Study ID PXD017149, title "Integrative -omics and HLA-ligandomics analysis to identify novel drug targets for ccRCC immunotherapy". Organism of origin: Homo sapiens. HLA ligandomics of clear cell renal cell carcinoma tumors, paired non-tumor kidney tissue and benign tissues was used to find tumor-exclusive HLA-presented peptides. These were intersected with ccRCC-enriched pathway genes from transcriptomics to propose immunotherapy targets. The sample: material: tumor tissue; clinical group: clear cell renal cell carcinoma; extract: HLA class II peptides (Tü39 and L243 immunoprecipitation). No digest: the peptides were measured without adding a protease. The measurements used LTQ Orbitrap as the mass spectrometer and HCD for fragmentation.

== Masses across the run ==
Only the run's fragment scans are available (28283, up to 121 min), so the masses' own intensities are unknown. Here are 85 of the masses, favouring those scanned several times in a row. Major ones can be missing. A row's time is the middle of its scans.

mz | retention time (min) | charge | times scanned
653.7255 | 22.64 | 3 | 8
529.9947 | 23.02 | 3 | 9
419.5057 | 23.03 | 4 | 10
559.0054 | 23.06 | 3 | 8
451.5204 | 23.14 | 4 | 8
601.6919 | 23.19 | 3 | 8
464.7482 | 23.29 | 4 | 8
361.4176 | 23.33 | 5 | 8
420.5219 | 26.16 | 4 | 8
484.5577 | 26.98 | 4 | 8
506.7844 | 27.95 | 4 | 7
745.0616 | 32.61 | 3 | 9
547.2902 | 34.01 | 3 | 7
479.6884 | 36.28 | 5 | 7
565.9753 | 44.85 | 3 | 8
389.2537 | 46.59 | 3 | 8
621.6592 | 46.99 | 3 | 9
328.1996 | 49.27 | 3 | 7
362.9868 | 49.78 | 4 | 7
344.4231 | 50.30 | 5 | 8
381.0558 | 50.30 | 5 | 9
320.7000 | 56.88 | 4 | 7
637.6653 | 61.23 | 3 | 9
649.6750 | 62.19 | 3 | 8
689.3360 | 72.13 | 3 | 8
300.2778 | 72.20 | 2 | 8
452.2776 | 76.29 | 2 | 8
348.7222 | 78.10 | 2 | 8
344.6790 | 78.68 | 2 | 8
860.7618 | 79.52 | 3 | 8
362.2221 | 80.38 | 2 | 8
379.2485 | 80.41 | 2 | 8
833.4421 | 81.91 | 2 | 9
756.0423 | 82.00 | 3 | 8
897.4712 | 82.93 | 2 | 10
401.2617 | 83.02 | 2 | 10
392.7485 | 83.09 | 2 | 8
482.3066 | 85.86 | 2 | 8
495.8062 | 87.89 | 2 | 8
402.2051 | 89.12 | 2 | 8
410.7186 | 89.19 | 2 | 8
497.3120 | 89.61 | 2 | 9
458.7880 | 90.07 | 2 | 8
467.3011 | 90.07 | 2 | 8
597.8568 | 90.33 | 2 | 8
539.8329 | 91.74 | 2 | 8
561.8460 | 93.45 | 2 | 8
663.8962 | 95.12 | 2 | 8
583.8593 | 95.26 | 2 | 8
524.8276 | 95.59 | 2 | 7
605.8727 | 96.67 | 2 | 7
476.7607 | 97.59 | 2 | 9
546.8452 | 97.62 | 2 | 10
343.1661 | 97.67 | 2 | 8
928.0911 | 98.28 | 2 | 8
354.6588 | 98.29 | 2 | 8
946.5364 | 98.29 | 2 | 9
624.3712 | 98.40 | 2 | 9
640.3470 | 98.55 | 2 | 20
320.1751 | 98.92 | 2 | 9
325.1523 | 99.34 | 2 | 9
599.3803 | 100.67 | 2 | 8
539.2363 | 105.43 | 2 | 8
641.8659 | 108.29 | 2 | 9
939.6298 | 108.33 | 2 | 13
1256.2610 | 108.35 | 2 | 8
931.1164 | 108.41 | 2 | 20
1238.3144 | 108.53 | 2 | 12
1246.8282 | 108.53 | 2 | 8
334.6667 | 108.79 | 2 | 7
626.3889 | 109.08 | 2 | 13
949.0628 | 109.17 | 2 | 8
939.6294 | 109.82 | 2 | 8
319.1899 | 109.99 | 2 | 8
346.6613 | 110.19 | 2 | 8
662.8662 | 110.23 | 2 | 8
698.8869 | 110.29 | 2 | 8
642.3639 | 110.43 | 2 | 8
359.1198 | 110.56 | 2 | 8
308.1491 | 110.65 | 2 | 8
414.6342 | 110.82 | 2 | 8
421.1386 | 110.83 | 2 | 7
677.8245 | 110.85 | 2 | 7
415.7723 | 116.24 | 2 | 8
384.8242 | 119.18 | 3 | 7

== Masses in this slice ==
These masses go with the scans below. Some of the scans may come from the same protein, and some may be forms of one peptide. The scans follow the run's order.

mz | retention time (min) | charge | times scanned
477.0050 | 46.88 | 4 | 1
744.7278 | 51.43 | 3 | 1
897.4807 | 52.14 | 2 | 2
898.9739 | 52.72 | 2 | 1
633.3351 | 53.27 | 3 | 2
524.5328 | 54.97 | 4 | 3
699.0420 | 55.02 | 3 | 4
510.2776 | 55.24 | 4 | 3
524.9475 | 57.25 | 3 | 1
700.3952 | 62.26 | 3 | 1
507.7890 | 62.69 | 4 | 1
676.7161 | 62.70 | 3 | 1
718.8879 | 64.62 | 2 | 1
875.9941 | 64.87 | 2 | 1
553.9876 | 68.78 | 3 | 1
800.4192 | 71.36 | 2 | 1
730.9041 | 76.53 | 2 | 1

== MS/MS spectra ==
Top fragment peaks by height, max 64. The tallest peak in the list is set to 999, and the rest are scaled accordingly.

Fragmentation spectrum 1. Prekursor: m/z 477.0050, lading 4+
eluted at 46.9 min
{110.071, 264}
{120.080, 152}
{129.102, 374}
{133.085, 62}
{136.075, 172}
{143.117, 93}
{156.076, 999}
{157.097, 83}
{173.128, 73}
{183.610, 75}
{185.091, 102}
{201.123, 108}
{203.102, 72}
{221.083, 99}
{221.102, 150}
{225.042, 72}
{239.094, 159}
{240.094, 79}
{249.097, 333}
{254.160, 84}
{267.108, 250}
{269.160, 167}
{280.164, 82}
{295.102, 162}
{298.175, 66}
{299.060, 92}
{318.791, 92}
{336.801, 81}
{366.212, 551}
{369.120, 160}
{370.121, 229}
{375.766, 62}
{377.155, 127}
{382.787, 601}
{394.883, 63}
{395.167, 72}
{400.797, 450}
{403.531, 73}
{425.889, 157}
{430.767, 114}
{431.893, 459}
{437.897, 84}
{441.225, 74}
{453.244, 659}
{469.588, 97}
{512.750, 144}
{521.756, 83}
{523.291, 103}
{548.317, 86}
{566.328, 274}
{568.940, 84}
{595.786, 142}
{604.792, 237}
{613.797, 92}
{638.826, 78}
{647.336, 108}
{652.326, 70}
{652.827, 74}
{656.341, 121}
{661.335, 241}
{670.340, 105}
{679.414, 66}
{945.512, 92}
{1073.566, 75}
Rank 1: EHQSFRKEPSLLSPLH - very high
Source protein: Rho GTPase-activating protein 4 (ARHGAP4, P98171)
Annotation:
{110.071, 264} "imm H"
{120.080, 152} "imm F"
{129.102, 374} "none"
{133.085, 62} "none"
{136.075, 172} "none"
{143.117, 93} "none"
{156.076, 999} "y1"
{157.097, 83} "internal PS-28"
{173.128, 73} "internal SL-28"
{183.610, 75} "y3^2"
{185.091, 102} "internal PS"
{201.123, 108} "internal SL"
{203.102, 72} "none"
{221.083, 99} "none"
{221.102, 150} "none"
{225.042, 72} "none"
{239.094, 159} "none"
{240.094, 79} "none"
{249.097, 333} "b2-18"
{254.160, 84} "none"
{267.108, 250} "b2"
{269.160, 167} "y2"
{280.164, 82} "internal PSL-18"
{295.102, 162} "none"
{298.175, 66} "internal PSL"
{299.060, 92} "none"
{318.791, 92} "none"
{336.801, 81} "none"
{366.212, 551} "y3"
{369.120, 160} "none"
{370.121, 229} "none"
{375.766, 62} "none"
{377.155, 127} "b3-18"
{382.787, 601} "none"
{394.883, 63} "none"
{395.167, 72} "b3"
{400.797, 450} "none"
{403.531, 73} "none"
{425.889, 157} "none"
{430.767, 114} "none"
{431.893, 459} "none"
{437.897, 84} "none"
{441.225, 74} "none"
{453.244, 659} "y4"
{469.588, 97} "none"
{512.750, 144} "b8-18^2"
{521.756, 83} "b8^2"
{523.291, 103} "none"
{548.317, 86} "y5-18"
{566.328, 274} "y5"
{568.940, 84} "none"
{595.786, 142} "none"
{604.792, 237} "b10-18^2"
{613.797, 92} "b10^2"
{638.826, 78} "none"
{647.336, 108} "none"
{652.326, 70} "none"
{652.827, 74} "none"
{656.341, 121} "none"
{661.335, 241} "b11-18^2"
{670.340, 105} "b11^2"
{679.414, 66} "y6"
{945.512, 92} "none"
{1073.566, 75} "none"

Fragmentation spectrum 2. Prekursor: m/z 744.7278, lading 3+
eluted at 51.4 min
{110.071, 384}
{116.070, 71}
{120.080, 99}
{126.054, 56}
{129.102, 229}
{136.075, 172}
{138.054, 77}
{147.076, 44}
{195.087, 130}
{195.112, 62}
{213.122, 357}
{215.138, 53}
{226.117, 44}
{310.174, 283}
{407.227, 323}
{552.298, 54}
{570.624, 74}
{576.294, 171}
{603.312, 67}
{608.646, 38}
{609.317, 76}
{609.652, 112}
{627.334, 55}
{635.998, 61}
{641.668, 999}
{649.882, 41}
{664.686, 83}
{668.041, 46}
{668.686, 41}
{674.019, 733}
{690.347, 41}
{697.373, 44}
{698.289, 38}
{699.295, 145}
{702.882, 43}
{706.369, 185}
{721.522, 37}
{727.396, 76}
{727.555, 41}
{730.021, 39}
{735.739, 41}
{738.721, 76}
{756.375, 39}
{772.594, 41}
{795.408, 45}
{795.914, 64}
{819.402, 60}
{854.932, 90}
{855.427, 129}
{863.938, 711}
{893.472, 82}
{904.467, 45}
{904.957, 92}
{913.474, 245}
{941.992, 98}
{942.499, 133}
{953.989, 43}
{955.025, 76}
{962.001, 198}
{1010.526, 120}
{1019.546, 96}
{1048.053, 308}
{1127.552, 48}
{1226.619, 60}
Rank 1: HGEAQVKIWRRSYDVPPPP - high
Source protein: Probable phosphoglycerate mutase 4 (PGAM4, Q8N0Y7) (or a close relative)
Annotation:
{110.071, 384} "imm H"
{116.070, 71} "y1"
{120.080, 99} "none"
{126.054, 56} "none"
{129.102, 229} "none"
{136.075, 172} "imm Y"
{138.054, 77} "none"
{147.076, 44} "none"
{195.087, 130} "b2"
{195.112, 62} "y2-18"
{213.122, 357} "y2"
{215.138, 53} "none"
{226.117, 44} "none"
{310.174, 283} "y3"
{407.227, 323} "y4"
{552.298, 54} "none"
{570.624, 74} "none"
{576.294, 171} "none"
{603.312, 67} "y6-18"
{608.646, 38} "none"
{609.317, 76} "none"
{609.652, 112} "none"
{627.334, 55} "none"
{635.998, 61} "none"
{641.668, 999} "none"
{649.882, 41} "none"
{664.686, 83} "none"
{668.041, 46} "none"
{668.686, 41} "none"
{674.019, 733} "none"
{690.347, 41} "none"
{697.373, 44} "none"
{698.289, 38} "none"
{699.295, 145} "none"
{702.882, 43} "none"
{706.369, 185} "none"
{721.522, 37} "none"
{727.396, 76} "none"
{727.555, 41} "none"
{730.021, 39} "none"
{735.739, 41} "none"
{738.721, 76} "prec-18^3"
{756.375, 39} "none"
{772.594, 41} "none"
{795.408, 45} "none"
{795.914, 64} "none"
{819.402, 60} "none"
{854.932, 90} "b14-18^2"
{855.427, 129} "b14-17^2"
{863.938, 711} "b14^2"
{893.472, 82} "none"
{904.467, 45} "b15-18^2"
{904.957, 92} "b15-17^2"
{913.474, 245} "b15^2"
{941.992, 98} "none"
{942.499, 133} "none"
{953.989, 43} "none"
{955.025, 76} "y16^2"
{962.001, 198} "b16^2"
{1010.526, 120} "b17^2"
{1019.546, 96} "y17^2"
{1048.053, 308} "y18^2"
{1127.552, 48} "none"
{1226.619, 60} "none"

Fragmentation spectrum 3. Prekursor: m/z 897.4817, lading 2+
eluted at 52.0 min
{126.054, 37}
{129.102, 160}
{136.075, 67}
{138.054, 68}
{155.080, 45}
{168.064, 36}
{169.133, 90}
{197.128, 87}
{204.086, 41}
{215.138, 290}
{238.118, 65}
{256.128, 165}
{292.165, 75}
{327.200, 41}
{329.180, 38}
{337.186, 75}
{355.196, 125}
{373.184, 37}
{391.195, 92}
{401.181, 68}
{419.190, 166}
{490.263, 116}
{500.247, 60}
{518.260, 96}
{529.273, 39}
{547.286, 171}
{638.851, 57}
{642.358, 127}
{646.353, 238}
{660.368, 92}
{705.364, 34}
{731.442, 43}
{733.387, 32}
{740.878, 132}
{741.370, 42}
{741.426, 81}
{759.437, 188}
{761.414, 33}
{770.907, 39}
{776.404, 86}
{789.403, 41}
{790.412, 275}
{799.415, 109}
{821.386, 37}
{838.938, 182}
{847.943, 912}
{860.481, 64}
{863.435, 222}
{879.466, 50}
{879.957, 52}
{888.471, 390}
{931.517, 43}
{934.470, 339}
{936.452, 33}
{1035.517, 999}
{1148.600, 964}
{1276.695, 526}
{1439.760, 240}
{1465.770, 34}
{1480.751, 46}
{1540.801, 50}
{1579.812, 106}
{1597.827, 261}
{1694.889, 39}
Rank 1: VPGTYKITASARGYNPV - very high
Source protein: Carboxypeptidase D (CPD, O75976)
Annotation:
{126.054, 37} "none"
{129.102, 160} "none"
{136.075, 67} "imm Y"
{138.054, 68} "none"
{155.080, 45} "internal PG"
{168.064, 36} "none"
{169.133, 90} "a2"
{197.128, 87} "b2"
{204.086, 41} "none"
{215.138, 290} "y2"
{238.118, 65} "internal PGT-18"
{256.128, 165} "internal PGT"
{292.165, 75} "internal YK"
{327.200, 41} "a4"
{329.180, 38} "y3"
{337.186, 75} "b4-18"
{355.196, 125} "b4"
{373.184, 37} "none"
{391.195, 92} "none"
{401.181, 68} "none"
{419.190, 166} "internal PGTY"
{490.263, 116} "a5"
{500.247, 60} "b5-18"
{518.260, 96} "b5"
{529.273, 39} "none"
{547.286, 171} "internal PGTYK"
{638.851, 57} "y12^2"
{642.358, 127} "none"
{646.353, 238} "b6"
{660.368, 92} "internal PGTYKI"
{705.364, 34} "y6"
{731.442, 43} "a7"
{733.387, 32} "b14^2"
{740.878, 132} "none"
{741.370, 42} "none"
{741.426, 81} "b7-18"
{759.437, 188} "b7"
{761.414, 33} "none"
{770.907, 39} "y14^2"
{776.404, 86} "y7"
{789.403, 41} "none"
{790.412, 275} "b15^2"
{799.415, 109} "y15^2"
{821.386, 37} "none"
{838.938, 182} "b16^2"
{847.943, 912} "y16^2"
{860.481, 64} "b8"
{863.435, 222} "y8"
{879.466, 50} "none"
{879.957, 52} "none"
{888.471, 390} "prec-18^2"
{931.517, 43} "b9"
{934.470, 339} "y9"
{936.452, 33} "none"
{1035.517, 999} "y10"
{1148.600, 964} "y11"
{1276.695, 526} "y12"
{1439.760, 240} "y13"
{1465.770, 34} "b14"
{1480.751, 46} "none"
{1540.801, 50} "y14"
{1579.812, 106} "b15"
{1597.827, 261} "y15"
{1694.889, 39} "y16"

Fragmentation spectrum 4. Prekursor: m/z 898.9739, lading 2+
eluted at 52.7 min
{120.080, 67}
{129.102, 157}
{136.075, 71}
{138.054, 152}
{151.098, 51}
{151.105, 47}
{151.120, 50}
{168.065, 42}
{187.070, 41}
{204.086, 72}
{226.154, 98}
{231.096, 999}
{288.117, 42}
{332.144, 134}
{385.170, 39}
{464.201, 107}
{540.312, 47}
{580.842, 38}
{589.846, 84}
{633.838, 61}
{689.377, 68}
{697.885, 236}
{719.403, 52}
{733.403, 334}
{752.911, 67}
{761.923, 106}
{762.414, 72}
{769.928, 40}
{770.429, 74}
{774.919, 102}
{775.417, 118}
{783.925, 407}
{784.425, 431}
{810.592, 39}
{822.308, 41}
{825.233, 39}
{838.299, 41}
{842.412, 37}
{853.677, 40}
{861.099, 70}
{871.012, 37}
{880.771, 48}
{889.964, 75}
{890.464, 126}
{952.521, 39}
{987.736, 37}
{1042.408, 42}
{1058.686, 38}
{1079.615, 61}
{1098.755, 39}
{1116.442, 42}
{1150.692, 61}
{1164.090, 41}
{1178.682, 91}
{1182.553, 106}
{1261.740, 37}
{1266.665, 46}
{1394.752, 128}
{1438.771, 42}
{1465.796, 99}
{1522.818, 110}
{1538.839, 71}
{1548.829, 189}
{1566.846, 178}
Rank 1: KPSPRLGELTVTDATPD - high
Source protein: Tenascin-X (TNXB, P22105)
Annotation:
{120.080, 67} "none"
{129.102, 157} "none"
{136.075, 71} "none"
{138.054, 152} "none"
{151.098, 51} "none"
{151.105, 47} "none"
{151.120, 50} "none"
{168.065, 42} "none"
{187.070, 41} "internal GE"
{204.086, 72} "none"
{226.154, 98} "b2"
{231.096, 999} "y2"
{288.117, 42} "internal TDA"
{332.144, 134} "y3"
{385.170, 39} "y4-18"
{464.201, 107} "none"
{540.312, 47} "b10^2"
{580.842, 38} "b11-18^2"
{589.846, 84} "b11^2"
{633.838, 61} "none"
{689.377, 68} "none"
{697.885, 236} "b13^2"
{719.403, 52} "none"
{733.403, 334} "b14^2"
{752.911, 67} "none"
{761.923, 106} "none"
{762.414, 72} "none"
{769.928, 40} "none"
{770.429, 74} "none"
{774.919, 102} "b15-18^2"
{775.417, 118} "b15-17^2"
{783.925, 407} "b15^2"
{784.425, 431} "b15^2 iso1"
{810.592, 39} "none"
{822.308, 41} "none"
{825.233, 39} "none"
{838.299, 41} "none"
{842.412, 37} "none"
{853.677, 40} "none"
{861.099, 70} "none"
{871.012, 37} "none"
{880.771, 48} "none"
{889.964, 75} "prec-18^2"
{890.464, 126} "prec-17^2"
{952.521, 39} "none"
{987.736, 37} "none"
{1042.408, 42} "none"
{1058.686, 38} "none"
{1079.615, 61} "b10"
{1098.755, 39} "none"
{1116.442, 42} "none"
{1150.692, 61} "a11"
{1164.090, 41} "none"
{1178.682, 91} "b11"
{1182.553, 106} "none"
{1261.740, 37} "none"
{1266.665, 46} "none"
{1394.752, 128} "b13"
{1438.771, 42} "none"
{1465.796, 99} "b14"
{1522.818, 110} "none"
{1538.839, 71} "a15"
{1548.829, 189} "b15-18"
{1566.846, 178} "b15"

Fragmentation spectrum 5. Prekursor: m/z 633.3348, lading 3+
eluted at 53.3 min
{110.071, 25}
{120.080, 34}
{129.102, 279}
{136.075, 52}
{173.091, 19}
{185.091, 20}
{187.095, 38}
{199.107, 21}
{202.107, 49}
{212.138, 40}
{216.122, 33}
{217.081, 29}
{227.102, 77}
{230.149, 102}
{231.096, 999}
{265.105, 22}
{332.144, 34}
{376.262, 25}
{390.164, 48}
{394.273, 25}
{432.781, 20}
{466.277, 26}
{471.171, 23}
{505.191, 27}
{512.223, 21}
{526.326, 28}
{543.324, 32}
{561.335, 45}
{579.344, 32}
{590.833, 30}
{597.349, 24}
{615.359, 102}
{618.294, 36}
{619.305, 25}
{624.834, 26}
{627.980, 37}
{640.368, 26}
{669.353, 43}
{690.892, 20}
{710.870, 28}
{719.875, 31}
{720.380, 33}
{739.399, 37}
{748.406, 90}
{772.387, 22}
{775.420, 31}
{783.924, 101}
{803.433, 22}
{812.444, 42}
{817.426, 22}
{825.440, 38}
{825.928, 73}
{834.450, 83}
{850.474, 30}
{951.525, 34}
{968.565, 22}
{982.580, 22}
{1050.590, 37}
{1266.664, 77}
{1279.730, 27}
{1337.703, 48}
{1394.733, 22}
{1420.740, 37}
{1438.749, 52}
Relative to scan 4, this peptide measures about 101.05 Da heavier. Recurring here: that scan's y2 and y3. Moved by the same mass, divided by the ion's charge: that scan's b10^2 to 590.833 (b11^2 here), b11 to 1279.730 (b12 here), b11^2 to 640.368 (b12^2 here), b13^2 to 748.406 (b14^2 here), b14^2 to 783.924 (b15^2 here).
Rank 1: TKPSPRLGELTVTDATPD - high
Source protein: Tenascin-X (TNXB, P22105)
Annotation:
{110.071, 25} "none"
{120.080, 34} "none"
{129.102, 279} "none"
{136.075, 52} "none"
{173.091, 19} "internal AT"
{185.091, 20} "internal PS"
{187.095, 38} "none"
{199.107, 21} "b4-17^2"
{202.107, 49} "none"
{212.138, 40} "b2-18"
{216.122, 33} "none"
{217.081, 29} "internal TD"
{227.102, 77} "none"
{230.149, 102} "b2"
{231.096, 999} "y2"
{265.105, 22} "none"
{332.144, 34} "y3"
{376.262, 25} "none"
{390.164, 48} "none"
{394.273, 25} "none"
{432.781, 20} "none"
{466.277, 26} "none"
{471.171, 23} "none"
{505.191, 27} "none"
{512.223, 21} "none"
{526.326, 28} "none"
{543.324, 32} "none"
{561.335, 45} "none"
{579.344, 32} "none"
{590.833, 30} "b11^2"
{597.349, 24} "none"
{615.359, 102} "none"
{618.294, 36} "none"
{619.305, 25} "none"
{624.834, 26} "none"
{627.980, 37} "none"
{640.368, 26} "b12^2"
{669.353, 43} "none"
{690.892, 20} "b13^2"
{710.870, 28} "none"
{719.875, 31} "none"
{720.380, 33} "none"
{739.399, 37} "b14-18^2"
{748.406, 90} "b14^2"
{772.387, 22} "none"
{775.420, 31} "none"
{783.924, 101} "b15^2"
{803.433, 22} "none"
{812.444, 42} "none"
{817.426, 22} "none"
{825.440, 38} "b16-18^2"
{825.928, 73} "b16-17^2"
{834.450, 83} "b16^2"
{850.474, 30} "none"
{951.525, 34} "none"
{968.565, 22} "none"
{982.580, 22} "none"
{1050.590, 37} "none"
{1266.664, 77} "none"
{1279.730, 27} "b12"
{1337.703, 48} "none"
{1394.733, 22} "none"
{1420.740, 37} "none"
{1438.749, 52} "none"

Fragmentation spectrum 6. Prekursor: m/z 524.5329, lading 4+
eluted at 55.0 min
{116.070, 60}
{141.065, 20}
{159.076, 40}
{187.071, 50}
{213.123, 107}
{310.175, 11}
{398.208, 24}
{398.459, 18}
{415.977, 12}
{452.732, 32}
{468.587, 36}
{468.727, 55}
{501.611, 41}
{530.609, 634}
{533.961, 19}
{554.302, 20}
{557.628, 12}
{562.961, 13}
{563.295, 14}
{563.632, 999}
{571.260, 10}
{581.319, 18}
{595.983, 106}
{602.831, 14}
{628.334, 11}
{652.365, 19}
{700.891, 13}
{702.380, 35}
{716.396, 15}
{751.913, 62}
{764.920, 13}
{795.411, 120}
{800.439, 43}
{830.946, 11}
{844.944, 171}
Against scan 2, this peptide measures about 137.06 Da lighter. The peaks in common include that scan's y1, y2 and y3. Moved by the same mass, divided by the ion's charge: that scan's b14^2 to 795.411 (b13^2 here), b15^2 to 844.944 (b14^2 here).
Rank 1: GEAQVKIWRRSYDVPPPP - high
Source protein: Probable phosphoglycerate mutase 4 (PGAM4, Q8N0Y7) (or a close relative)
Annotation:
{116.070, 60} "y1"
{141.065, 20} "none"
{159.076, 40} "a2"
{187.071, 50} "b2"
{213.123, 107} "y2"
{310.175, 11} "y3"
{398.208, 24} "none"
{398.459, 18} "none"
{415.977, 12} "none"
{452.732, 32} "none"
{468.587, 36} "none"
{468.727, 55} "none"
{501.611, 41} "none"
{530.609, 634} "b13^3"
{533.961, 19} "none"
{554.302, 20} "none"
{557.628, 12} "none"
{562.961, 13} "none"
{563.295, 14} "none"
{563.632, 999} "b14^3"
{571.260, 10} "none"
{581.319, 18} "none"
{595.983, 106} "b15^3"
{602.831, 14} "none"
{628.334, 11} "b16^3"
{652.365, 19} "none"
{700.891, 13} "none"
{702.380, 35} "none"
{716.396, 15} "none"
{751.913, 62} "none"
{764.920, 13} "none"
{795.411, 120} "b13^2"
{800.439, 43} "none"
{830.946, 11} "none"
{844.944, 171} "b14^2"

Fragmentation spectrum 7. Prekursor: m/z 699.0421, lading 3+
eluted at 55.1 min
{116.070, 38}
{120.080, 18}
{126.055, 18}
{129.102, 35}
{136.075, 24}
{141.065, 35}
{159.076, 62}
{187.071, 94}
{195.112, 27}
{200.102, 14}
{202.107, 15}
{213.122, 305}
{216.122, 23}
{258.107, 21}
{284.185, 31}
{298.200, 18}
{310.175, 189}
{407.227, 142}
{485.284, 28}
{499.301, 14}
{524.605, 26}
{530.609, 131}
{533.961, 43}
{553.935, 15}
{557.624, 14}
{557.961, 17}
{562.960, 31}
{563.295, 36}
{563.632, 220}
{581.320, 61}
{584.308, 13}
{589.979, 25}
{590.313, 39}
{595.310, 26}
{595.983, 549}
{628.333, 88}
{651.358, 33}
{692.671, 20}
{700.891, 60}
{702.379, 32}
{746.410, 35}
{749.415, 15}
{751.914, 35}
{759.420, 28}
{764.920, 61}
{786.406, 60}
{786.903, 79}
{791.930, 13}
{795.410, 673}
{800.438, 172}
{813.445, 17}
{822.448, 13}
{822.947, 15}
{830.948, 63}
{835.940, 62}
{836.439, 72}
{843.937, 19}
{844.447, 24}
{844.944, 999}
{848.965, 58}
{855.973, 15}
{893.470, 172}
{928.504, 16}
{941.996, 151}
Same neutral mass as scan 6, at another charge and at about the same time. The peaks in common include that scan's b2, b13^2, b14^2, y1, y2 and y3.
Rank 1: GEAQVKIWRRSYDVPPPP - high
Source protein: Probable phosphoglycerate mutase 4 (PGAM4, Q8N0Y7) (or a close relative)
Annotation:
{116.070, 38} "y1"
{120.080, 18} "none"
{126.055, 18} "none"
{129.102, 35} "none"
{136.075, 24} "imm Y"
{141.065, 35} "none"
{159.076, 62} "a2"
{187.071, 94} "b2"
{195.112, 27} "y2-18"
{200.102, 14} "internal AQ"
{202.107, 15} "none"
{213.122, 305} "y2"
{216.122, 23} "none"
{258.107, 21} "b3"
{284.185, 31} "none"
{298.200, 18} "none"
{310.175, 189} "y3"
{407.227, 142} "y4"
{485.284, 28} "none"
{499.301, 14} "none"
{524.605, 26} "none"
{530.609, 131} "none"
{533.961, 43} "none"
{553.935, 15} "none"
{557.624, 14} "none"
{557.961, 17} "none"
{562.960, 31} "none"
{563.295, 36} "none"
{563.632, 220} "none"
{581.320, 61} "none"
{584.308, 13} "none"
{589.979, 25} "none"
{590.313, 39} "none"
{595.310, 26} "none"
{595.983, 549} "none"
{628.333, 88} "none"
{651.358, 33} "none"
{692.671, 20} "none"
{700.891, 60} "none"
{702.379, 32} "none"
{746.410, 35} "none"
{749.415, 15} "none"
{751.914, 35} "none"
{759.420, 28} "none"
{764.920, 61} "none"
{786.406, 60} "b13-18^2"
{786.903, 79} "b13-17^2"
{791.930, 13} "none"
{795.410, 673} "b13^2"
{800.438, 172} "none"
{813.445, 17} "none"
{822.448, 13} "none"
{822.947, 15} "none"
{830.948, 63} "none"
{835.940, 62} "b14-18^2"
{836.439, 72} "b14-18^2 iso1"
{843.937, 19} "none"
{844.447, 24} "none"
{844.944, 999} "b14^2"
{848.965, 58} "none"
{855.973, 15} "none"
{893.470, 172} "b15^2"
{928.504, 16} "none"
{941.996, 151} "b16^2"

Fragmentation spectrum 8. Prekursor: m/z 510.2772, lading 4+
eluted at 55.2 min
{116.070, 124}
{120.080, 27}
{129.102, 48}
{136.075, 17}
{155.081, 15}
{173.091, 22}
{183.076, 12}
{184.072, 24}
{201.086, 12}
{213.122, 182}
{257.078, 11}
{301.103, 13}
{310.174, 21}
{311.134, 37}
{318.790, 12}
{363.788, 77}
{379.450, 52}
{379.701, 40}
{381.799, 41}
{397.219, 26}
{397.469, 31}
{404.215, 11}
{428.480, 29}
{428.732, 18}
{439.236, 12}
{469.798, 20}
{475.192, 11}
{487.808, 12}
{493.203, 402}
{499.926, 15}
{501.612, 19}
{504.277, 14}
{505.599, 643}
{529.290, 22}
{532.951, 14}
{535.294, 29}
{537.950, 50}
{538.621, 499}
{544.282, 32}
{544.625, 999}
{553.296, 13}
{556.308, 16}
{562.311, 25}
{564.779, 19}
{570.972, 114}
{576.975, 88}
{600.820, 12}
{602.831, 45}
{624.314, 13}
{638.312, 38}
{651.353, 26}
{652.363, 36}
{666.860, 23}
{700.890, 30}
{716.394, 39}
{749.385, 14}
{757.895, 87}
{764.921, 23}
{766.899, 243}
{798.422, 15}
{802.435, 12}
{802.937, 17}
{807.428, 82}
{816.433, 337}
Against scan 6, this peptide measures about 57.02 Da lighter. Shared peaks include that scan's y1, y2 and y3. Shifted by that mass, divided by the ion's charge: scan 6's b13^2 to 766.899 (b12^2 here), b14^2 to 816.433 (b13^2 here), b14^3 to 544.625 (b13^3 here), b15^3 to 576.975 (b14^3 here).
Rank 1: EAQVKIWRRSYDVPPPP - high
Source protein: Probable phosphoglycerate mutase 4 (PGAM4, Q8N0Y7) (or a close relative)
Annotation:
{116.070, 124} "y1"
{120.080, 27} "none"
{129.102, 48} "none"
{136.075, 17} "imm Y"
{155.081, 15} "none"
{173.091, 22} "a2"
{183.076, 12} "b2-18"
{184.072, 24} "none"
{201.086, 12} "b2"
{213.122, 182} "y2"
{257.078, 11} "none"
{301.103, 13} "none"
{310.174, 21} "y3"
{311.134, 37} "b3-18"
{318.790, 12} "none"
{363.788, 77} "none"
{379.450, 52} "none"
{379.701, 40} "none"
{381.799, 41} "none"
{397.219, 26} "none"
{397.469, 31} "none"
{404.215, 11} "none"
{428.480, 29} "none"
{428.732, 18} "none"
{439.236, 12} "none"
{469.798, 20} "none"
{475.192, 11} "none"
{487.808, 12} "none"
{493.203, 402} "none"
{499.926, 15} "none"
{501.612, 19} "none"
{504.277, 14} "none"
{505.599, 643} "none"
{529.290, 22} "none"
{532.951, 14} "none"
{535.294, 29} "none"
{537.950, 50} "none"
{538.621, 499} "none"
{544.282, 32} "none"
{544.625, 999} "b13^3"
{553.296, 13} "none"
{556.308, 16} "b5"
{562.311, 25} "none"
{564.779, 19} "none"
{570.972, 114} "none"
{576.975, 88} "b14^3"
{600.820, 12} "none"
{602.831, 45} "none"
{624.314, 13} "none"
{638.312, 38} "none"
{651.353, 26} "none"
{652.363, 36} "b6-17"
{666.860, 23} "none"
{700.890, 30} "none"
{716.394, 39} "none"
{749.385, 14} "none"
{757.895, 87} "b12-18^2"
{764.921, 23} "none"
{766.899, 243} "b12^2"
{798.422, 15} "none"
{802.435, 12} "none"
{802.937, 17} "none"
{807.428, 82} "b13-18^2"
{816.433, 337} "b13^2"

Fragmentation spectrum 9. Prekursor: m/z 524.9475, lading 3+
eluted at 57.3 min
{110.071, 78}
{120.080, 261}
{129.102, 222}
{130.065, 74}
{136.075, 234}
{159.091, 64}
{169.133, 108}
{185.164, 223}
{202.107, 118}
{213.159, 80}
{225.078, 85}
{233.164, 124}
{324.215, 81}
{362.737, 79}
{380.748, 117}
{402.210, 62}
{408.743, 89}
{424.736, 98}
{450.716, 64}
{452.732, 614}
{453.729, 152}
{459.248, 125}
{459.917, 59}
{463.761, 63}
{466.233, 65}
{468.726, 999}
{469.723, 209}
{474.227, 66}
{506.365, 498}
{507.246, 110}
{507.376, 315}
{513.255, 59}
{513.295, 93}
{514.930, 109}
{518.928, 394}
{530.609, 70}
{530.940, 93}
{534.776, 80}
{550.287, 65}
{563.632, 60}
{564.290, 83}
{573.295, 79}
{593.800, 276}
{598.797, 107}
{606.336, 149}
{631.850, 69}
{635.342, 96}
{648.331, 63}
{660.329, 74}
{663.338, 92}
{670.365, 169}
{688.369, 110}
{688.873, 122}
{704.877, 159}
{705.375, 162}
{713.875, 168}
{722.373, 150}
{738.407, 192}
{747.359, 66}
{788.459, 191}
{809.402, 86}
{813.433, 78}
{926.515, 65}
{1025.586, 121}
Rank 1: LVGYRISHVWQSAG - high
Source protein: Tyrosine-protein kinase Mer (MERTK, Q12866)
Annotation:
{110.071, 78} "imm H"
{120.080, 261} "none"
{129.102, 222} "none"
{130.065, 74} "none"
{136.075, 234} "imm Y"
{159.091, 64} "imm W"
{169.133, 108} "none"
{185.164, 223} "a2"
{202.107, 118} "none"
{213.159, 80} "b2"
{225.078, 85} "none"
{233.164, 124} "none"
{324.215, 81} "none"
{362.737, 79} "none"
{380.748, 117} "none"
{402.210, 62} "none"
{408.743, 89} "none"
{424.736, 98} "none"
{450.716, 64} "none"
{452.732, 614} "none"
{453.729, 152} "none"
{459.248, 125} "none"
{459.917, 59} "none"
{463.761, 63} "b8^2"
{466.233, 65} "none"
{468.726, 999} "none"
{469.723, 209} "none"
{474.227, 66} "none"
{506.365, 498} "none"
{507.246, 110} "none"
{507.376, 315} "none"
{513.255, 59} "none"
{513.295, 93} "b9^2"
{514.930, 109} "none"
{518.928, 394} "none"
{530.609, 70} "none"
{530.940, 93} "none"
{534.776, 80} "none"
{550.287, 65} "none"
{563.632, 60} "none"
{564.290, 83} "none"
{573.295, 79} "none"
{593.800, 276} "none"
{598.797, 107} "none"
{606.336, 149} "b10^2"
{631.850, 69} "none"
{635.342, 96} "none"
{648.331, 63} "none"
{660.329, 74} "none"
{663.338, 92} "none"
{670.365, 169} "b11^2"
{688.369, 110} "none"
{688.873, 122} "none"
{704.877, 159} "b12-18^2"
{705.375, 162} "b12-18^2 iso1"
{713.875, 168} "b12^2"
{722.373, 150} "none"
{738.407, 192} "none"
{747.359, 66} "none"
{788.459, 191} "none"
{809.402, 86} "none"
{813.433, 78} "none"
{926.515, 65} "b8"
{1025.586, 121} "b9"

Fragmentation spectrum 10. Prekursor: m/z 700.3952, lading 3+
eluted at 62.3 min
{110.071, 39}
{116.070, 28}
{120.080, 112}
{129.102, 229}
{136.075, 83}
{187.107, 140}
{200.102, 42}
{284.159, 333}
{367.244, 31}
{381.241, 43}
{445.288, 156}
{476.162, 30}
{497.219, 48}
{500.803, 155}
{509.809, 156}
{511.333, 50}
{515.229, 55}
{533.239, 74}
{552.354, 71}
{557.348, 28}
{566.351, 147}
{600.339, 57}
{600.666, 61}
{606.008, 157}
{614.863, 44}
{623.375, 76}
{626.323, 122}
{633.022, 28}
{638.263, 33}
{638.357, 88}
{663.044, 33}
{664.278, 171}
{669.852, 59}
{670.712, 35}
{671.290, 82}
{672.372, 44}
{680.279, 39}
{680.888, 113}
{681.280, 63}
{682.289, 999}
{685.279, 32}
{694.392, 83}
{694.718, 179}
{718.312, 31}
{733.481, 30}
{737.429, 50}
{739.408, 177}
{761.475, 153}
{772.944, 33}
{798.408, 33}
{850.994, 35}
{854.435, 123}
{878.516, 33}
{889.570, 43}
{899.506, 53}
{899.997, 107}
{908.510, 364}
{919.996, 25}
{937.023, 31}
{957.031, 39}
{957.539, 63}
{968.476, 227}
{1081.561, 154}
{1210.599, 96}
Rank 1: [+42.0106]-ALKRIHKELNDLARDPPA - very high
Source protein: Ubiquitin-conjugating enzyme E2 D2 (UBE2D2, P62837)
Annotation:
{110.071, 39} "imm H"
{116.070, 28} "none"
{120.080, 112} "none"
{129.102, 229} "none"
{136.075, 83} "none"
{187.107, 140} "y2"
{200.102, 42} "none"
{284.159, 333} "y3"
{367.244, 31} "none"
{381.241, 43} "b6^2"
{445.288, 156} "b7^2"
{476.162, 30} "none"
{497.219, 48} "none"
{500.803, 155} "b8-18^2"
{509.809, 156} "b8^2"
{511.333, 50} "b4"
{515.229, 55} "none"
{533.239, 74} "none"
{552.354, 71} "none"
{557.348, 28} "b9-18^2"
{566.351, 147} "b9^2"
{600.339, 57} "none"
{600.666, 61} "none"
{606.008, 157} "none"
{614.863, 44} "b10-17^2"
{623.375, 76} "b10^2"
{626.323, 122} "y6"
{633.022, 28} "none"
{638.263, 33} "none"
{638.357, 88} "none"
{663.044, 33} "none"
{664.278, 171} "none"
{669.852, 59} "y12^2"
{670.712, 35} "none"
{671.290, 82} "none"
{672.372, 44} "b11-17^2"
{680.279, 39} "none"
{680.888, 113} "b11^2"
{681.280, 63} "none"
{682.289, 999} "none"
{685.279, 32} "none"
{694.392, 83} "prec-18^3"
{694.718, 179} "prec-17^3"
{718.312, 31} "none"
{733.481, 30} "a6"
{737.429, 50} "b12^2"
{739.408, 177} "y7"
{761.475, 153} "b6"
{772.944, 33} "b13^2"
{798.408, 33} "none"
{850.994, 35} "b14^2"
{854.435, 123} "y8"
{878.516, 33} "none"
{889.570, 43} "b7"
{899.506, 53} "b15-18^2"
{899.997, 107} "b15-17^2"
{908.510, 364} "b15^2"
{919.996, 25} "none"
{937.023, 31} "y16^2"
{957.031, 39} "b16^2"
{957.539, 63} "b16^2 iso1"
{968.476, 227} "y9"
{1081.561, 154} "y10"
{1210.599, 96} "y11"

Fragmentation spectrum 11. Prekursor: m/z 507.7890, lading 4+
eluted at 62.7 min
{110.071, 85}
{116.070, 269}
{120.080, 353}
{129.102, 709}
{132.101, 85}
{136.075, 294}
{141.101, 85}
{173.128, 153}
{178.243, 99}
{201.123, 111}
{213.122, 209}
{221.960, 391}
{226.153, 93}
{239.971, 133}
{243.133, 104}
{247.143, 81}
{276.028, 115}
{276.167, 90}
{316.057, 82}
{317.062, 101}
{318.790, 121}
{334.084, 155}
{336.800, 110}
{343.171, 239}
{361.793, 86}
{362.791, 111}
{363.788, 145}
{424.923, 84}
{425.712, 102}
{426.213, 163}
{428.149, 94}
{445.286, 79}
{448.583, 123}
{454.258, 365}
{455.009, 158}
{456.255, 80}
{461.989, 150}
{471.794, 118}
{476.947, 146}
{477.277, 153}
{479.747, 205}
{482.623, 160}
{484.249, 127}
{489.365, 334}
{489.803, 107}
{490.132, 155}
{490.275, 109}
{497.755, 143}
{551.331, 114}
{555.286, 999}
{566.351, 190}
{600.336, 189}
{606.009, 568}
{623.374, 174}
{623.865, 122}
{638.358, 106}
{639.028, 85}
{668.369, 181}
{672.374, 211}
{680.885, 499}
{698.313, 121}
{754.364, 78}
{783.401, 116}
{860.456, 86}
Against scan 10, this peptide measures about 71.04 Da lighter. The peaks in common include that scan's b7^2, b9^2, b10^2 and b11^2. Moved by the same mass: that scan's y2 to 116.070 (y1 here), y3 to 213.122 (y2 here), y6 to 555.286 (y5 here), y7 to 668.369 (y6 here), y8 to 783.401 (y7 here).
Rank 1: [+42.0106]-ALKRIHKELNDLARDPP - very high
Source protein: Ubiquitin-conjugating enzyme E2 D2 (UBE2D2, P62837)
Annotation:
{110.071, 85} "imm H"
{116.070, 269} "y1"
{120.080, 353} "none"
{129.102, 709} "none"
{132.101, 85} "none"
{136.075, 294} "none"
{141.101, 85} "none"
{173.128, 153} "none"
{178.243, 99} "none"
{201.123, 111} "none"
{213.122, 209} "y2"
{221.960, 391} "none"
{226.153, 93} "none"
{239.971, 133} "none"
{243.133, 104} "none"
{247.143, 81} "none"
{276.028, 115} "none"
{276.167, 90} "none"
{316.057, 82} "none"
{317.062, 101} "none"
{318.790, 121} "none"
{334.084, 155} "none"
{336.800, 110} "none"
{343.171, 239} "internal ARD"
{361.793, 86} "none"
{362.791, 111} "none"
{363.788, 145} "none"
{424.923, 84} "none"
{425.712, 102} "none"
{426.213, 163} "none"
{428.149, 94} "none"
{445.286, 79} "b7^2"
{448.583, 123} "none"
{454.258, 365} "b11^3"
{455.009, 158} "none"
{456.255, 80} "internal DLAR"
{461.989, 150} "none"
{471.794, 118} "none"
{476.947, 146} "none"
{477.277, 153} "none"
{479.747, 205} "none"
{482.623, 160} "none"
{484.249, 127} "y4"
{489.365, 334} "none"
{489.803, 107} "none"
{490.132, 155} "none"
{490.275, 109} "none"
{497.755, 143} "none"
{551.331, 114} "none"
{555.286, 999} "y5"
{566.351, 190} "b9^2"
{600.336, 189} "none"
{606.009, 568} "b15^3"
{623.374, 174} "b10^2"
{623.865, 122} "none"
{638.358, 106} "b16^3"
{639.028, 85} "y16^3"
{668.369, 181} "y6"
{672.374, 211} "b11-17^2"
{680.885, 499} "b11^2"
{698.313, 121} "none"
{754.364, 78} "none"
{783.401, 116} "y7"
{860.456, 86} "none"

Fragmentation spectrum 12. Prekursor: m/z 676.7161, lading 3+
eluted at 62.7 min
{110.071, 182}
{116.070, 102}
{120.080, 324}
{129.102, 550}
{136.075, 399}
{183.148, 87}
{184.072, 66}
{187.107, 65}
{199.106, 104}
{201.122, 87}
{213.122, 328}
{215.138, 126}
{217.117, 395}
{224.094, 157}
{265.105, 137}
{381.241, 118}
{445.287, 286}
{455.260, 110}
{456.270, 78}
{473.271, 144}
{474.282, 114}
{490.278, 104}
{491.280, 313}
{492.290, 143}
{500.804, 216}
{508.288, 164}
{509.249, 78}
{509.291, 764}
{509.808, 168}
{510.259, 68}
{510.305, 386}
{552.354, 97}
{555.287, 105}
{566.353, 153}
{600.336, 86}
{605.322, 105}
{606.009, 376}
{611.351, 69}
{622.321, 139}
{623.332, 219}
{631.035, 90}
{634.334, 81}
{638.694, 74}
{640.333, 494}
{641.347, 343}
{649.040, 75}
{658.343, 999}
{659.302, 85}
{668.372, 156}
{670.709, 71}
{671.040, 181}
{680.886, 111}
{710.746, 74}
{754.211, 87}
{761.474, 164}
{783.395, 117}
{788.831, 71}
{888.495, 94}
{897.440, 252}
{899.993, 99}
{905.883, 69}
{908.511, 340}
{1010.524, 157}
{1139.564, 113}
The same neutral mass as scan 11, in a different charge state and at about the same time. Recurring here: that scan's b7^2, b9^2, b11^2, y1, y2, y5, y6 and y7.
Rank 1: [+42.0106]-ALKRIHKELNDLARDPP - high
Source protein: Ubiquitin-conjugating enzyme E2 D2 (UBE2D2, P62837)
Annotation:
{110.071, 182} "imm H"
{116.070, 102} "y1"
{120.080, 324} "none"
{129.102, 550} "none"
{136.075, 399} "none"
{183.148, 87} "none"
{184.072, 66} "none"
{187.107, 65} "none"
{199.106, 104} "none"
{201.122, 87} "none"
{213.122, 328} "y2"
{215.138, 126} "none"
{217.117, 395} "none"
{224.094, 157} "none"
{265.105, 137} "none"
{381.241, 118} "b6^2"
{445.287, 286} "b7^2"
{455.260, 110} "none"
{456.270, 78} "none"
{473.271, 144} "none"
{474.282, 114} "none"
{490.278, 104} "none"
{491.280, 313} "none"
{492.290, 143} "none"
{500.804, 216} "b8-18^2"
{508.288, 164} "internal IHKE"
{509.249, 78} "none"
{509.291, 764} "none"
{509.808, 168} "b8^2"
{510.259, 68} "none"
{510.305, 386} "none"
{552.354, 97} "none"
{555.287, 105} "y5"
{566.353, 153} "b9^2"
{600.336, 86} "none"
{605.322, 105} "none"
{606.009, 376} "none"
{611.351, 69} "none"
{622.321, 139} "none"
{623.332, 219} "none"
{631.035, 90} "none"
{634.334, 81} "y11^2"
{638.694, 74} "none"
{640.333, 494} "none"
{641.347, 343} "none"
{649.040, 75} "none"
{658.343, 999} "none"
{659.302, 85} "none"
{668.372, 156} "y6"
{670.709, 71} "prec-18^3"
{671.040, 181} "prec-17^3"
{680.886, 111} "b11^2"
{710.746, 74} "none"
{754.211, 87} "none"
{761.474, 164} "b6"
{783.395, 117} "y7"
{788.831, 71} "none"
{888.495, 94} "none"
{897.440, 252} "y8"
{899.993, 99} "b15-17^2"
{905.883, 69} "none"
{908.511, 340} "b15^2"
{1010.524, 157} "y9"
{1139.564, 113} "y10"

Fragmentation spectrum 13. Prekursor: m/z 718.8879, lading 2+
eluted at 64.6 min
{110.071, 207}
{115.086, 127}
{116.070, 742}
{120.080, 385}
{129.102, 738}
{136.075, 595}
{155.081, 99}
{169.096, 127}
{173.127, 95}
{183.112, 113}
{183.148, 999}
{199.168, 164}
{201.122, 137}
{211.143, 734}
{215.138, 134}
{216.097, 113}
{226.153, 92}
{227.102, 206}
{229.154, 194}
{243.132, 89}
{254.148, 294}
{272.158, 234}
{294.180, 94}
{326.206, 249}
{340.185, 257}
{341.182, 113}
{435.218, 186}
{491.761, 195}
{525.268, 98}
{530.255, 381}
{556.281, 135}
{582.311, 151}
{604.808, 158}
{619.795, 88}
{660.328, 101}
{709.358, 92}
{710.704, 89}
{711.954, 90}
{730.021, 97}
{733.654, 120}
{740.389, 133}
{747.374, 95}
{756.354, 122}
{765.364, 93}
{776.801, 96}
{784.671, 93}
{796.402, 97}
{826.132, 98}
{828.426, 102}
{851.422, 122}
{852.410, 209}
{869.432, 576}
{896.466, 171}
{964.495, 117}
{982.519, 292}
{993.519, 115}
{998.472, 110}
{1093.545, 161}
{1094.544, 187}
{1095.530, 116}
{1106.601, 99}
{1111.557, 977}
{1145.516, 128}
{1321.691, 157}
Rank 1: TNGKEPELLEPIP - very high
Source protein: Large ribosomal subunit protein eL21 (RPL21, P46778)
Annotation:
{110.071, 207} "none"
{115.086, 127} "none"
{116.070, 742} "y1"
{120.080, 385} "none"
{129.102, 738} "none"
{136.075, 595} "none"
{155.081, 99} "none"
{169.096, 127} "none"
{173.127, 95} "none"
{183.112, 113} "none"
{183.148, 999} "none"
{199.168, 164} "none"
{201.122, 137} "none"
{211.143, 734} "y2-18"
{215.138, 134} "none"
{216.097, 113} "b2"
{226.153, 92} "none"
{227.102, 206} "none"
{229.154, 194} "y2"
{243.132, 89} "none"
{254.148, 294} "none"
{272.158, 234} "none"
{294.180, 94} "none"
{326.206, 249} "y3"
{340.185, 257} "internal PEL"
{341.182, 113} "none"
{435.218, 186} "b8^2"
{491.761, 195} "b9^2"
{525.268, 98} "none"
{530.255, 381} "b5"
{556.281, 135} "b10^2"
{582.311, 151} "internal PELLE"
{604.808, 158} "b11^2"
{619.795, 88} "none"
{660.328, 101} "none"
{709.358, 92} "none"
{710.704, 89} "none"
{711.954, 90} "none"
{730.021, 97} "none"
{733.654, 120} "none"
{740.389, 133} "none"
{747.374, 95} "none"
{756.354, 122} "b7"
{765.364, 93} "none"
{776.801, 96} "none"
{784.671, 93} "none"
{796.402, 97} "none"
{826.132, 98} "none"
{828.426, 102} "none"
{851.422, 122} "b8-18"
{852.410, 209} "b8-17"
{869.432, 576} "b8"
{896.466, 171} "none"
{964.495, 117} "none"
{982.519, 292} "b9"
{993.519, 115} "none"
{998.472, 110} "none"
{1093.545, 161} "b10-18"
{1094.544, 187} "b10-18 iso1"
{1095.530, 116} "none"
{1106.601, 99} "none"
{1111.557, 977} "b10"
{1145.516, 128} "none"
{1321.691, 157} "b12"

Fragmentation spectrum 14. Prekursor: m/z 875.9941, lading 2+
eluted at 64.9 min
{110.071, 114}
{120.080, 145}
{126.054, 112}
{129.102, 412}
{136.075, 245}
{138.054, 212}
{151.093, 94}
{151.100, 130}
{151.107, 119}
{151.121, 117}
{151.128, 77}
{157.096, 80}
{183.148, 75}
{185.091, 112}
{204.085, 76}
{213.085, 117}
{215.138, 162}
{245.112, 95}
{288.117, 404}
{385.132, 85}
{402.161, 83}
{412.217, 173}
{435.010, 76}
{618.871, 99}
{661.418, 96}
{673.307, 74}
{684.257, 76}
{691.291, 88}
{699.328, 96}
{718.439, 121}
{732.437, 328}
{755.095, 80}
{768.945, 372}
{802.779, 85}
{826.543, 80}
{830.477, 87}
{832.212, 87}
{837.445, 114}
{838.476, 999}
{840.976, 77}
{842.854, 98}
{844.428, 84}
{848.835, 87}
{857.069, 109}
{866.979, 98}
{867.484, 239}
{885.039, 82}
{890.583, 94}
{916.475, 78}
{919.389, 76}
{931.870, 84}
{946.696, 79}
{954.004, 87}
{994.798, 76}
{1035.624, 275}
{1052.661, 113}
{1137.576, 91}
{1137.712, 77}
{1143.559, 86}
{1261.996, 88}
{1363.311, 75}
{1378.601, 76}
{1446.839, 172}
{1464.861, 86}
Rank 1: VDRTRIVIVPSLNPDG - high
Source protein: Carboxypeptidase D (CPD, O75976)
Annotation:
{110.071, 114} "none"
{120.080, 145} "none"
{126.054, 112} "none"
{129.102, 412} "none"
{136.075, 245} "none"
{138.054, 212} "none"
{151.093, 94} "none"
{151.100, 130} "none"
{151.107, 119} "none"
{151.121, 117} "none"
{151.128, 77} "none"
{157.096, 80} "none"
{183.148, 75} "none"
{185.091, 112} "none"
{204.085, 76} "none"
{213.085, 117} "none"
{215.138, 162} "none"
{245.112, 95} "none"
{288.117, 404} "y3"
{385.132, 85} "y4-17"
{402.161, 83} "y4"
{412.217, 173} "internal PSLN"
{435.010, 76} "none"
{618.871, 99} "b11^2"
{661.418, 96} "none"
{673.307, 74} "none"
{684.257, 76} "none"
{691.291, 88} "none"
{699.328, 96} "y7"
{718.439, 121} "none"
{732.437, 328} "b13^2"
{755.095, 80} "none"
{768.945, 372} "y14^2"
{802.779, 85} "none"
{826.543, 80} "none"
{830.477, 87} "none"
{832.212, 87} "none"
{837.445, 114} "none"
{838.476, 999} "b15^2"
{840.976, 77} "none"
{842.854, 98} "none"
{844.428, 84} "none"
{848.835, 87} "none"
{857.069, 109} "none"
{866.979, 98} "prec-18^2"
{867.484, 239} "prec-17^2"
{885.039, 82} "none"
{890.583, 94} "none"
{916.475, 78} "none"
{919.389, 76} "none"
{931.870, 84} "none"
{946.696, 79} "none"
{954.004, 87} "none"
{994.798, 76} "none"
{1035.624, 275} "b9-17"
{1052.661, 113} "b9"
{1137.576, 91} "none"
{1137.712, 77} "none"
{1143.559, 86} "none"
{1261.996, 88} "none"
{1363.311, 75} "none"
{1378.601, 76} "none"
{1446.839, 172} "b13-17"
{1464.861, 86} "none"

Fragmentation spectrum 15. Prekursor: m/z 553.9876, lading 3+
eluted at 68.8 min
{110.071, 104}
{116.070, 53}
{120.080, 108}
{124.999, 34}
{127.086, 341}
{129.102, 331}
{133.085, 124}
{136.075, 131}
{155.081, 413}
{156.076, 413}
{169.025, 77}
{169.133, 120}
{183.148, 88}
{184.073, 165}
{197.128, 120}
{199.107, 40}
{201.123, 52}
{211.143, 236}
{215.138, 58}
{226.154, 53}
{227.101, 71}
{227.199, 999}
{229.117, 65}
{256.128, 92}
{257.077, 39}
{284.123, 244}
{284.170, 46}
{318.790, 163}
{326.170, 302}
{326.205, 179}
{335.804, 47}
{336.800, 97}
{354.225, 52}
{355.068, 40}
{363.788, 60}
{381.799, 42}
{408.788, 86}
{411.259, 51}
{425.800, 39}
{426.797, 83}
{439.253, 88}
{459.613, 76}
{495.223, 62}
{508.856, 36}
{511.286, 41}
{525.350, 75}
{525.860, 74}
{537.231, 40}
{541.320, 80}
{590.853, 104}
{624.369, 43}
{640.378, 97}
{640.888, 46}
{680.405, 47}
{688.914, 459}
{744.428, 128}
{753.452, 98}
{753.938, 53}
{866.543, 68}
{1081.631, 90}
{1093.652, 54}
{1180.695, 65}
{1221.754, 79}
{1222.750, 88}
Rank 1: GPEPVVSQIIDKLKH - very high
Source protein: Glypican-3 (GPC3, P51654)
Annotation:
{110.071, 104} "imm H"
{116.070, 53} "none"
{120.080, 108} "none"
{124.999, 34} "none"
{127.086, 341} "a2"
{129.102, 331} "none"
{133.085, 124} "none"
{136.075, 131} "none"
{155.081, 413} "b2"
{156.076, 413} "y1"
{169.025, 77} "none"
{169.133, 120} "none"
{183.148, 88} "none"
{184.073, 165} "none"
{197.128, 120} "none"
{199.107, 40} "none"
{201.123, 52} "none"
{211.143, 236} "none"
{215.138, 58} "none"
{226.154, 53} "none"
{227.101, 71} "none"
{227.199, 999} "none"
{229.117, 65} "none"
{256.128, 92} "a3"
{257.077, 39} "none"
{284.123, 244} "b3"
{284.170, 46} "y2"
{318.790, 163} "none"
{326.170, 302} "internal EPV"
{326.205, 179} "none"
{335.804, 47} "none"
{336.800, 97} "none"
{354.225, 52} "none"
{355.068, 40} "none"
{363.788, 60} "none"
{381.799, 42} "none"
{408.788, 86} "none"
{411.259, 51} "none"
{425.800, 39} "none"
{426.797, 83} "none"
{439.253, 88} "none"
{459.613, 76} "y12^3"
{495.223, 62} "none"
{508.856, 36} "none"
{511.286, 41} "internal PVVSQ"
{525.350, 75} "y4"
{525.860, 74} "none"
{537.231, 40} "none"
{541.320, 80} "y9^2"
{590.853, 104} "y10^2"
{624.369, 43} "internal PVVSQI"
{640.378, 97} "y5"
{640.888, 46} "none"
{680.405, 47} "y12-17^2"
{688.914, 459} "y12^2"
{744.428, 128} "b14-17^2"
{753.452, 98} "y6"
{753.938, 53} "none"
{866.543, 68} "y7"
{1081.631, 90} "y9"
{1093.652, 54} "none"
{1180.695, 65} "y10"
{1221.754, 79} "none"
{1222.750, 88} "none"

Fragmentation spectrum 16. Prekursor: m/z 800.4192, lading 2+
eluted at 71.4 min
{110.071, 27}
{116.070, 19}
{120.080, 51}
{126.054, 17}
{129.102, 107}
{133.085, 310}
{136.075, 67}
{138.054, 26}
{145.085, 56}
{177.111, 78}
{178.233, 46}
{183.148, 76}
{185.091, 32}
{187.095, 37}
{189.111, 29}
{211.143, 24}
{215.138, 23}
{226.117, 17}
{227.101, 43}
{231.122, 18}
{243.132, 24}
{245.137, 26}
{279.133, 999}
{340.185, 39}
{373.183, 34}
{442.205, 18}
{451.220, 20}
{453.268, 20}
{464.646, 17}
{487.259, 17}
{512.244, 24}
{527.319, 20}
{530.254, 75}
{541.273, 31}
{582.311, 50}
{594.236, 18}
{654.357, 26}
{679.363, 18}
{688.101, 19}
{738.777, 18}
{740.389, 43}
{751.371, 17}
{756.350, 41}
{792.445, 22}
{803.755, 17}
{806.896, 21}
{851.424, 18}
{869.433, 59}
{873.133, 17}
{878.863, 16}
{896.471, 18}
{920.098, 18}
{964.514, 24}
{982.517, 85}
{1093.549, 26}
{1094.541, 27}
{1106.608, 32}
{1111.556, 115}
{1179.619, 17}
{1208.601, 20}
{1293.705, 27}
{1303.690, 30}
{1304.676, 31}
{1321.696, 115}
Relative to scan 13, this peptide measures about 163.06 Da heavier. Shared peaks include scan 13's b5, b7, b8, b9, b10 and b12. Moved by the same mass: scan 13's y1 to 279.133 (y2 here).
Rank 1: TNGKEPELLEPIPY - very high
Source protein: Large ribosomal subunit protein eL21 (RPL21, P46778)
Annotation:
{110.071, 27} "none"
{116.070, 19} "none"
{120.080, 51} "none"
{126.054, 17} "none"
{129.102, 107} "none"
{133.085, 310} "none"
{136.075, 67} "imm Y"
{138.054, 26} "none"
{145.085, 56} "none"
{177.111, 78} "none"
{178.233, 46} "none"
{183.148, 76} "internal PI-28"
{185.091, 32} "none"
{187.095, 37} "none"
{189.111, 29} "none"
{211.143, 24} "internal PI"
{215.138, 23} "internal EL-28"
{226.117, 17} "none"
{227.101, 43} "internal EP"
{231.122, 18} "none"
{243.132, 24} "internal EL"
{245.137, 26} "none"
{279.133, 999} "y2"
{340.185, 39} "internal PEL"
{373.183, 34} "none"
{442.205, 18} "none"
{451.220, 20} "none"
{453.268, 20} "internal PELL"
{464.646, 17} "none"
{487.259, 17} "none"
{512.244, 24} "b5-18"
{527.319, 20} "none"
{530.254, 75} "b5"
{541.273, 31} "none"
{582.311, 50} "internal PELLE"
{594.236, 18} "none"
{654.357, 26} "none"
{679.363, 18} "internal PELLEP"
{688.101, 19} "none"
{738.777, 18} "none"
{740.389, 43} "none"
{751.371, 17} "none"
{756.350, 41} "b7"
{792.445, 22} "none"
{803.755, 17} "none"
{806.896, 21} "none"
{851.424, 18} "b8-18"
{869.433, 59} "b8"
{873.133, 17} "none"
{878.863, 16} "none"
{896.471, 18} "none"
{920.098, 18} "none"
{964.514, 24} "b9-18"
{982.517, 85} "b9"
{1093.549, 26} "b10-18"
{1094.541, 27} "b10-17"
{1106.608, 32} "none"
{1111.556, 115} "b10"
{1179.619, 17} "none"
{1208.601, 20} "b11"
{1293.705, 27} "a12"
{1303.690, 30} "b12-18"
{1304.676, 31} "b12-17"
{1321.696, 115} "b12"

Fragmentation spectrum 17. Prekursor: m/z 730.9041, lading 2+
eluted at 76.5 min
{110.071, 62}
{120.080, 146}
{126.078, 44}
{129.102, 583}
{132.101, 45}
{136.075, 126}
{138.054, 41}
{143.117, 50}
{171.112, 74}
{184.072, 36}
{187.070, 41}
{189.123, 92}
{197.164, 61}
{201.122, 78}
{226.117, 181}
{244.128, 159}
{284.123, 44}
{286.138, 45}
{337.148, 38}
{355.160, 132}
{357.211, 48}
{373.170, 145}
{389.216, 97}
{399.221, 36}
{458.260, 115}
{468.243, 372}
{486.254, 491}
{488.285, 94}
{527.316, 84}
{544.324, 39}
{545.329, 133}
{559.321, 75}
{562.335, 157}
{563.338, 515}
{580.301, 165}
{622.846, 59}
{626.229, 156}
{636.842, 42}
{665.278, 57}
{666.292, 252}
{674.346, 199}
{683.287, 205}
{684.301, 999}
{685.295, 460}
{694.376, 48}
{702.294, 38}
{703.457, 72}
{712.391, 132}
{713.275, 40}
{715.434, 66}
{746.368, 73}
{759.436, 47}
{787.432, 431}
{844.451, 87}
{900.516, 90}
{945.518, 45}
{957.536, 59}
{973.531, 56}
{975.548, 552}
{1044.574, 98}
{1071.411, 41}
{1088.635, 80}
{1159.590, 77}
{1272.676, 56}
Rank 1: [+42.0106]-SDKLPYKVADIGL - very high
Source protein: Adenosylhomocysteinase (AHCY, P23526)
Annotation:
{110.071, 62} "none"
{120.080, 146} "none"
{126.078, 44} "none"
{129.102, 583} "none"
{132.101, 45} "y1"
{136.075, 126} "imm Y"
{138.054, 41} "none"
{143.117, 50} "none"
{171.112, 74} "y2-18"
{184.072, 36} "none"
{187.070, 41} "none"
{189.123, 92} "y2"
{197.164, 61} "none"
{201.122, 78} "none"
{226.117, 181} "none"
{244.128, 159} "none"
{284.123, 44} "none"
{286.138, 45} "internal VAD"
{337.148, 38} "none"
{355.160, 132} "b3-18"
{357.211, 48} "internal DKL"
{373.170, 145} "b3"
{389.216, 97} "internal PYK"
{399.221, 36} "y4-18"
{458.260, 115} "a4"
{468.243, 372} "b4-18"
{486.254, 491} "b4"
{488.285, 94} "internal PYKV"
{527.316, 84} "none"
{544.324, 39} "none"
{545.329, 133} "none"
{559.321, 75} "internal PYKVA"
{562.335, 157} "none"
{563.338, 515} "none"
{580.301, 165} "b10^2"
{622.846, 59} "none"
{626.229, 156} "none"
{636.842, 42} "b11^2"
{665.278, 57} "none"
{666.292, 252} "none"
{674.346, 199} "internal PYKVAD"
{683.287, 205} "none"
{684.301, 999} "none"
{685.295, 460} "none"
{694.376, 48} "none"
{702.294, 38} "none"
{703.457, 72} "none"
{712.391, 132} "none"
{713.275, 40} "none"
{715.434, 66} "y7"
{746.368, 73} "b6"
{759.436, 47} "none"
{787.432, 431} "none"
{844.451, 87} "none"
{900.516, 90} "none"
{945.518, 45} "none"
{957.536, 59} "y9-18"
{973.531, 56} "b8"
{975.548, 552} "y9"
{1044.574, 98} "b9"
{1071.411, 41} "none"
{1088.635, 80} "y10"
{1159.590, 77} "b10"
{1272.676, 56} "b11"

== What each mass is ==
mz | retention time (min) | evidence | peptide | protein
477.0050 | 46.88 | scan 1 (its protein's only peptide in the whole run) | EHQSFRKEPSLLSPLH | ARHGAP4 (rests on one peptide)
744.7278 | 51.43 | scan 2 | HGEAQVKIWRRSYDVPPPP | PGAM4 (or a close relative)
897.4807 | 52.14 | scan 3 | VPGTYKITASARGYNPV | CPD
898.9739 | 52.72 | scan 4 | KPSPRLGELTVTDATPD | TNXB
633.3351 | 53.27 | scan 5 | TKPSPRLGELTVTDATPD | TNXB
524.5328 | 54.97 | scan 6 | GEAQVKIWRRSYDVPPPP | PGAM4 (or a close relative)
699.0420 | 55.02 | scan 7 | GEAQVKIWRRSYDVPPPP | PGAM4 (or a close relative)
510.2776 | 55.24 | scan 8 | EAQVKIWRRSYDVPPPP | PGAM4 (or a close relative)
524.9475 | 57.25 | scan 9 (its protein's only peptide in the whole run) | LVGYRISHVWQSAG | MERTK (rests on one peptide)
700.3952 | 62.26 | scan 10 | [+42.0106]-ALKRIHKELNDLARDPPA | UBE2D2
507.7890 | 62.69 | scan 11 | [+42.0106]-ALKRIHKELNDLARDPP | UBE2D2
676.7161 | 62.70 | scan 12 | [+42.0106]-ALKRIHKELNDLARDPP | UBE2D2
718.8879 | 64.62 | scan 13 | TNGKEPELLEPIP | RPL21
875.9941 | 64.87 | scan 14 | VDRTRIVIVPSLNPDG | CPD
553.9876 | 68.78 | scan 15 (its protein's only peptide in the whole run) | GPEPVVSQIIDKLKH | GPC3 (rests on one peptide)
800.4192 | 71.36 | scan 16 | TNGKEPELLEPIPY | RPL21
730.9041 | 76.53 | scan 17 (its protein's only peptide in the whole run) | [+42.0106]-SDKLPYKVADIGL | AHCY (rests on one peptide)

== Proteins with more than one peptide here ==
- Scans 2, 6, 7 and 8: 3 peptides of Probable phosphoglycerate mutase 4 (PGAM4, Q8N0Y7). These scans cover residues 107-125 of its 254 residues. Each could also come from a close relative.
- Scans 3 and 14: 2 peptides of Carboxypeptidase D (CPD, O75976). These scans cover residues 836-852 and 1025-1040 of its 1380 residues.
- Scans 4 and 5: 2 peptides of Tenascin-X (TNXB, P22105). These scans cover residues 3352-3369 of its 4244 residues.
- Scans 10, 11 and 12: 2 peptides of Ubiquitin-conjugating enzyme E2 D2 (UBE2D2, P62837). These scans cover residues 2-19 of its 147 residues.
- Scans 13 and 16: 2 peptides of Large ribosomal subunit protein eL21 (RPL21, P46778). These scans cover residues 143-156 of its 160 residues.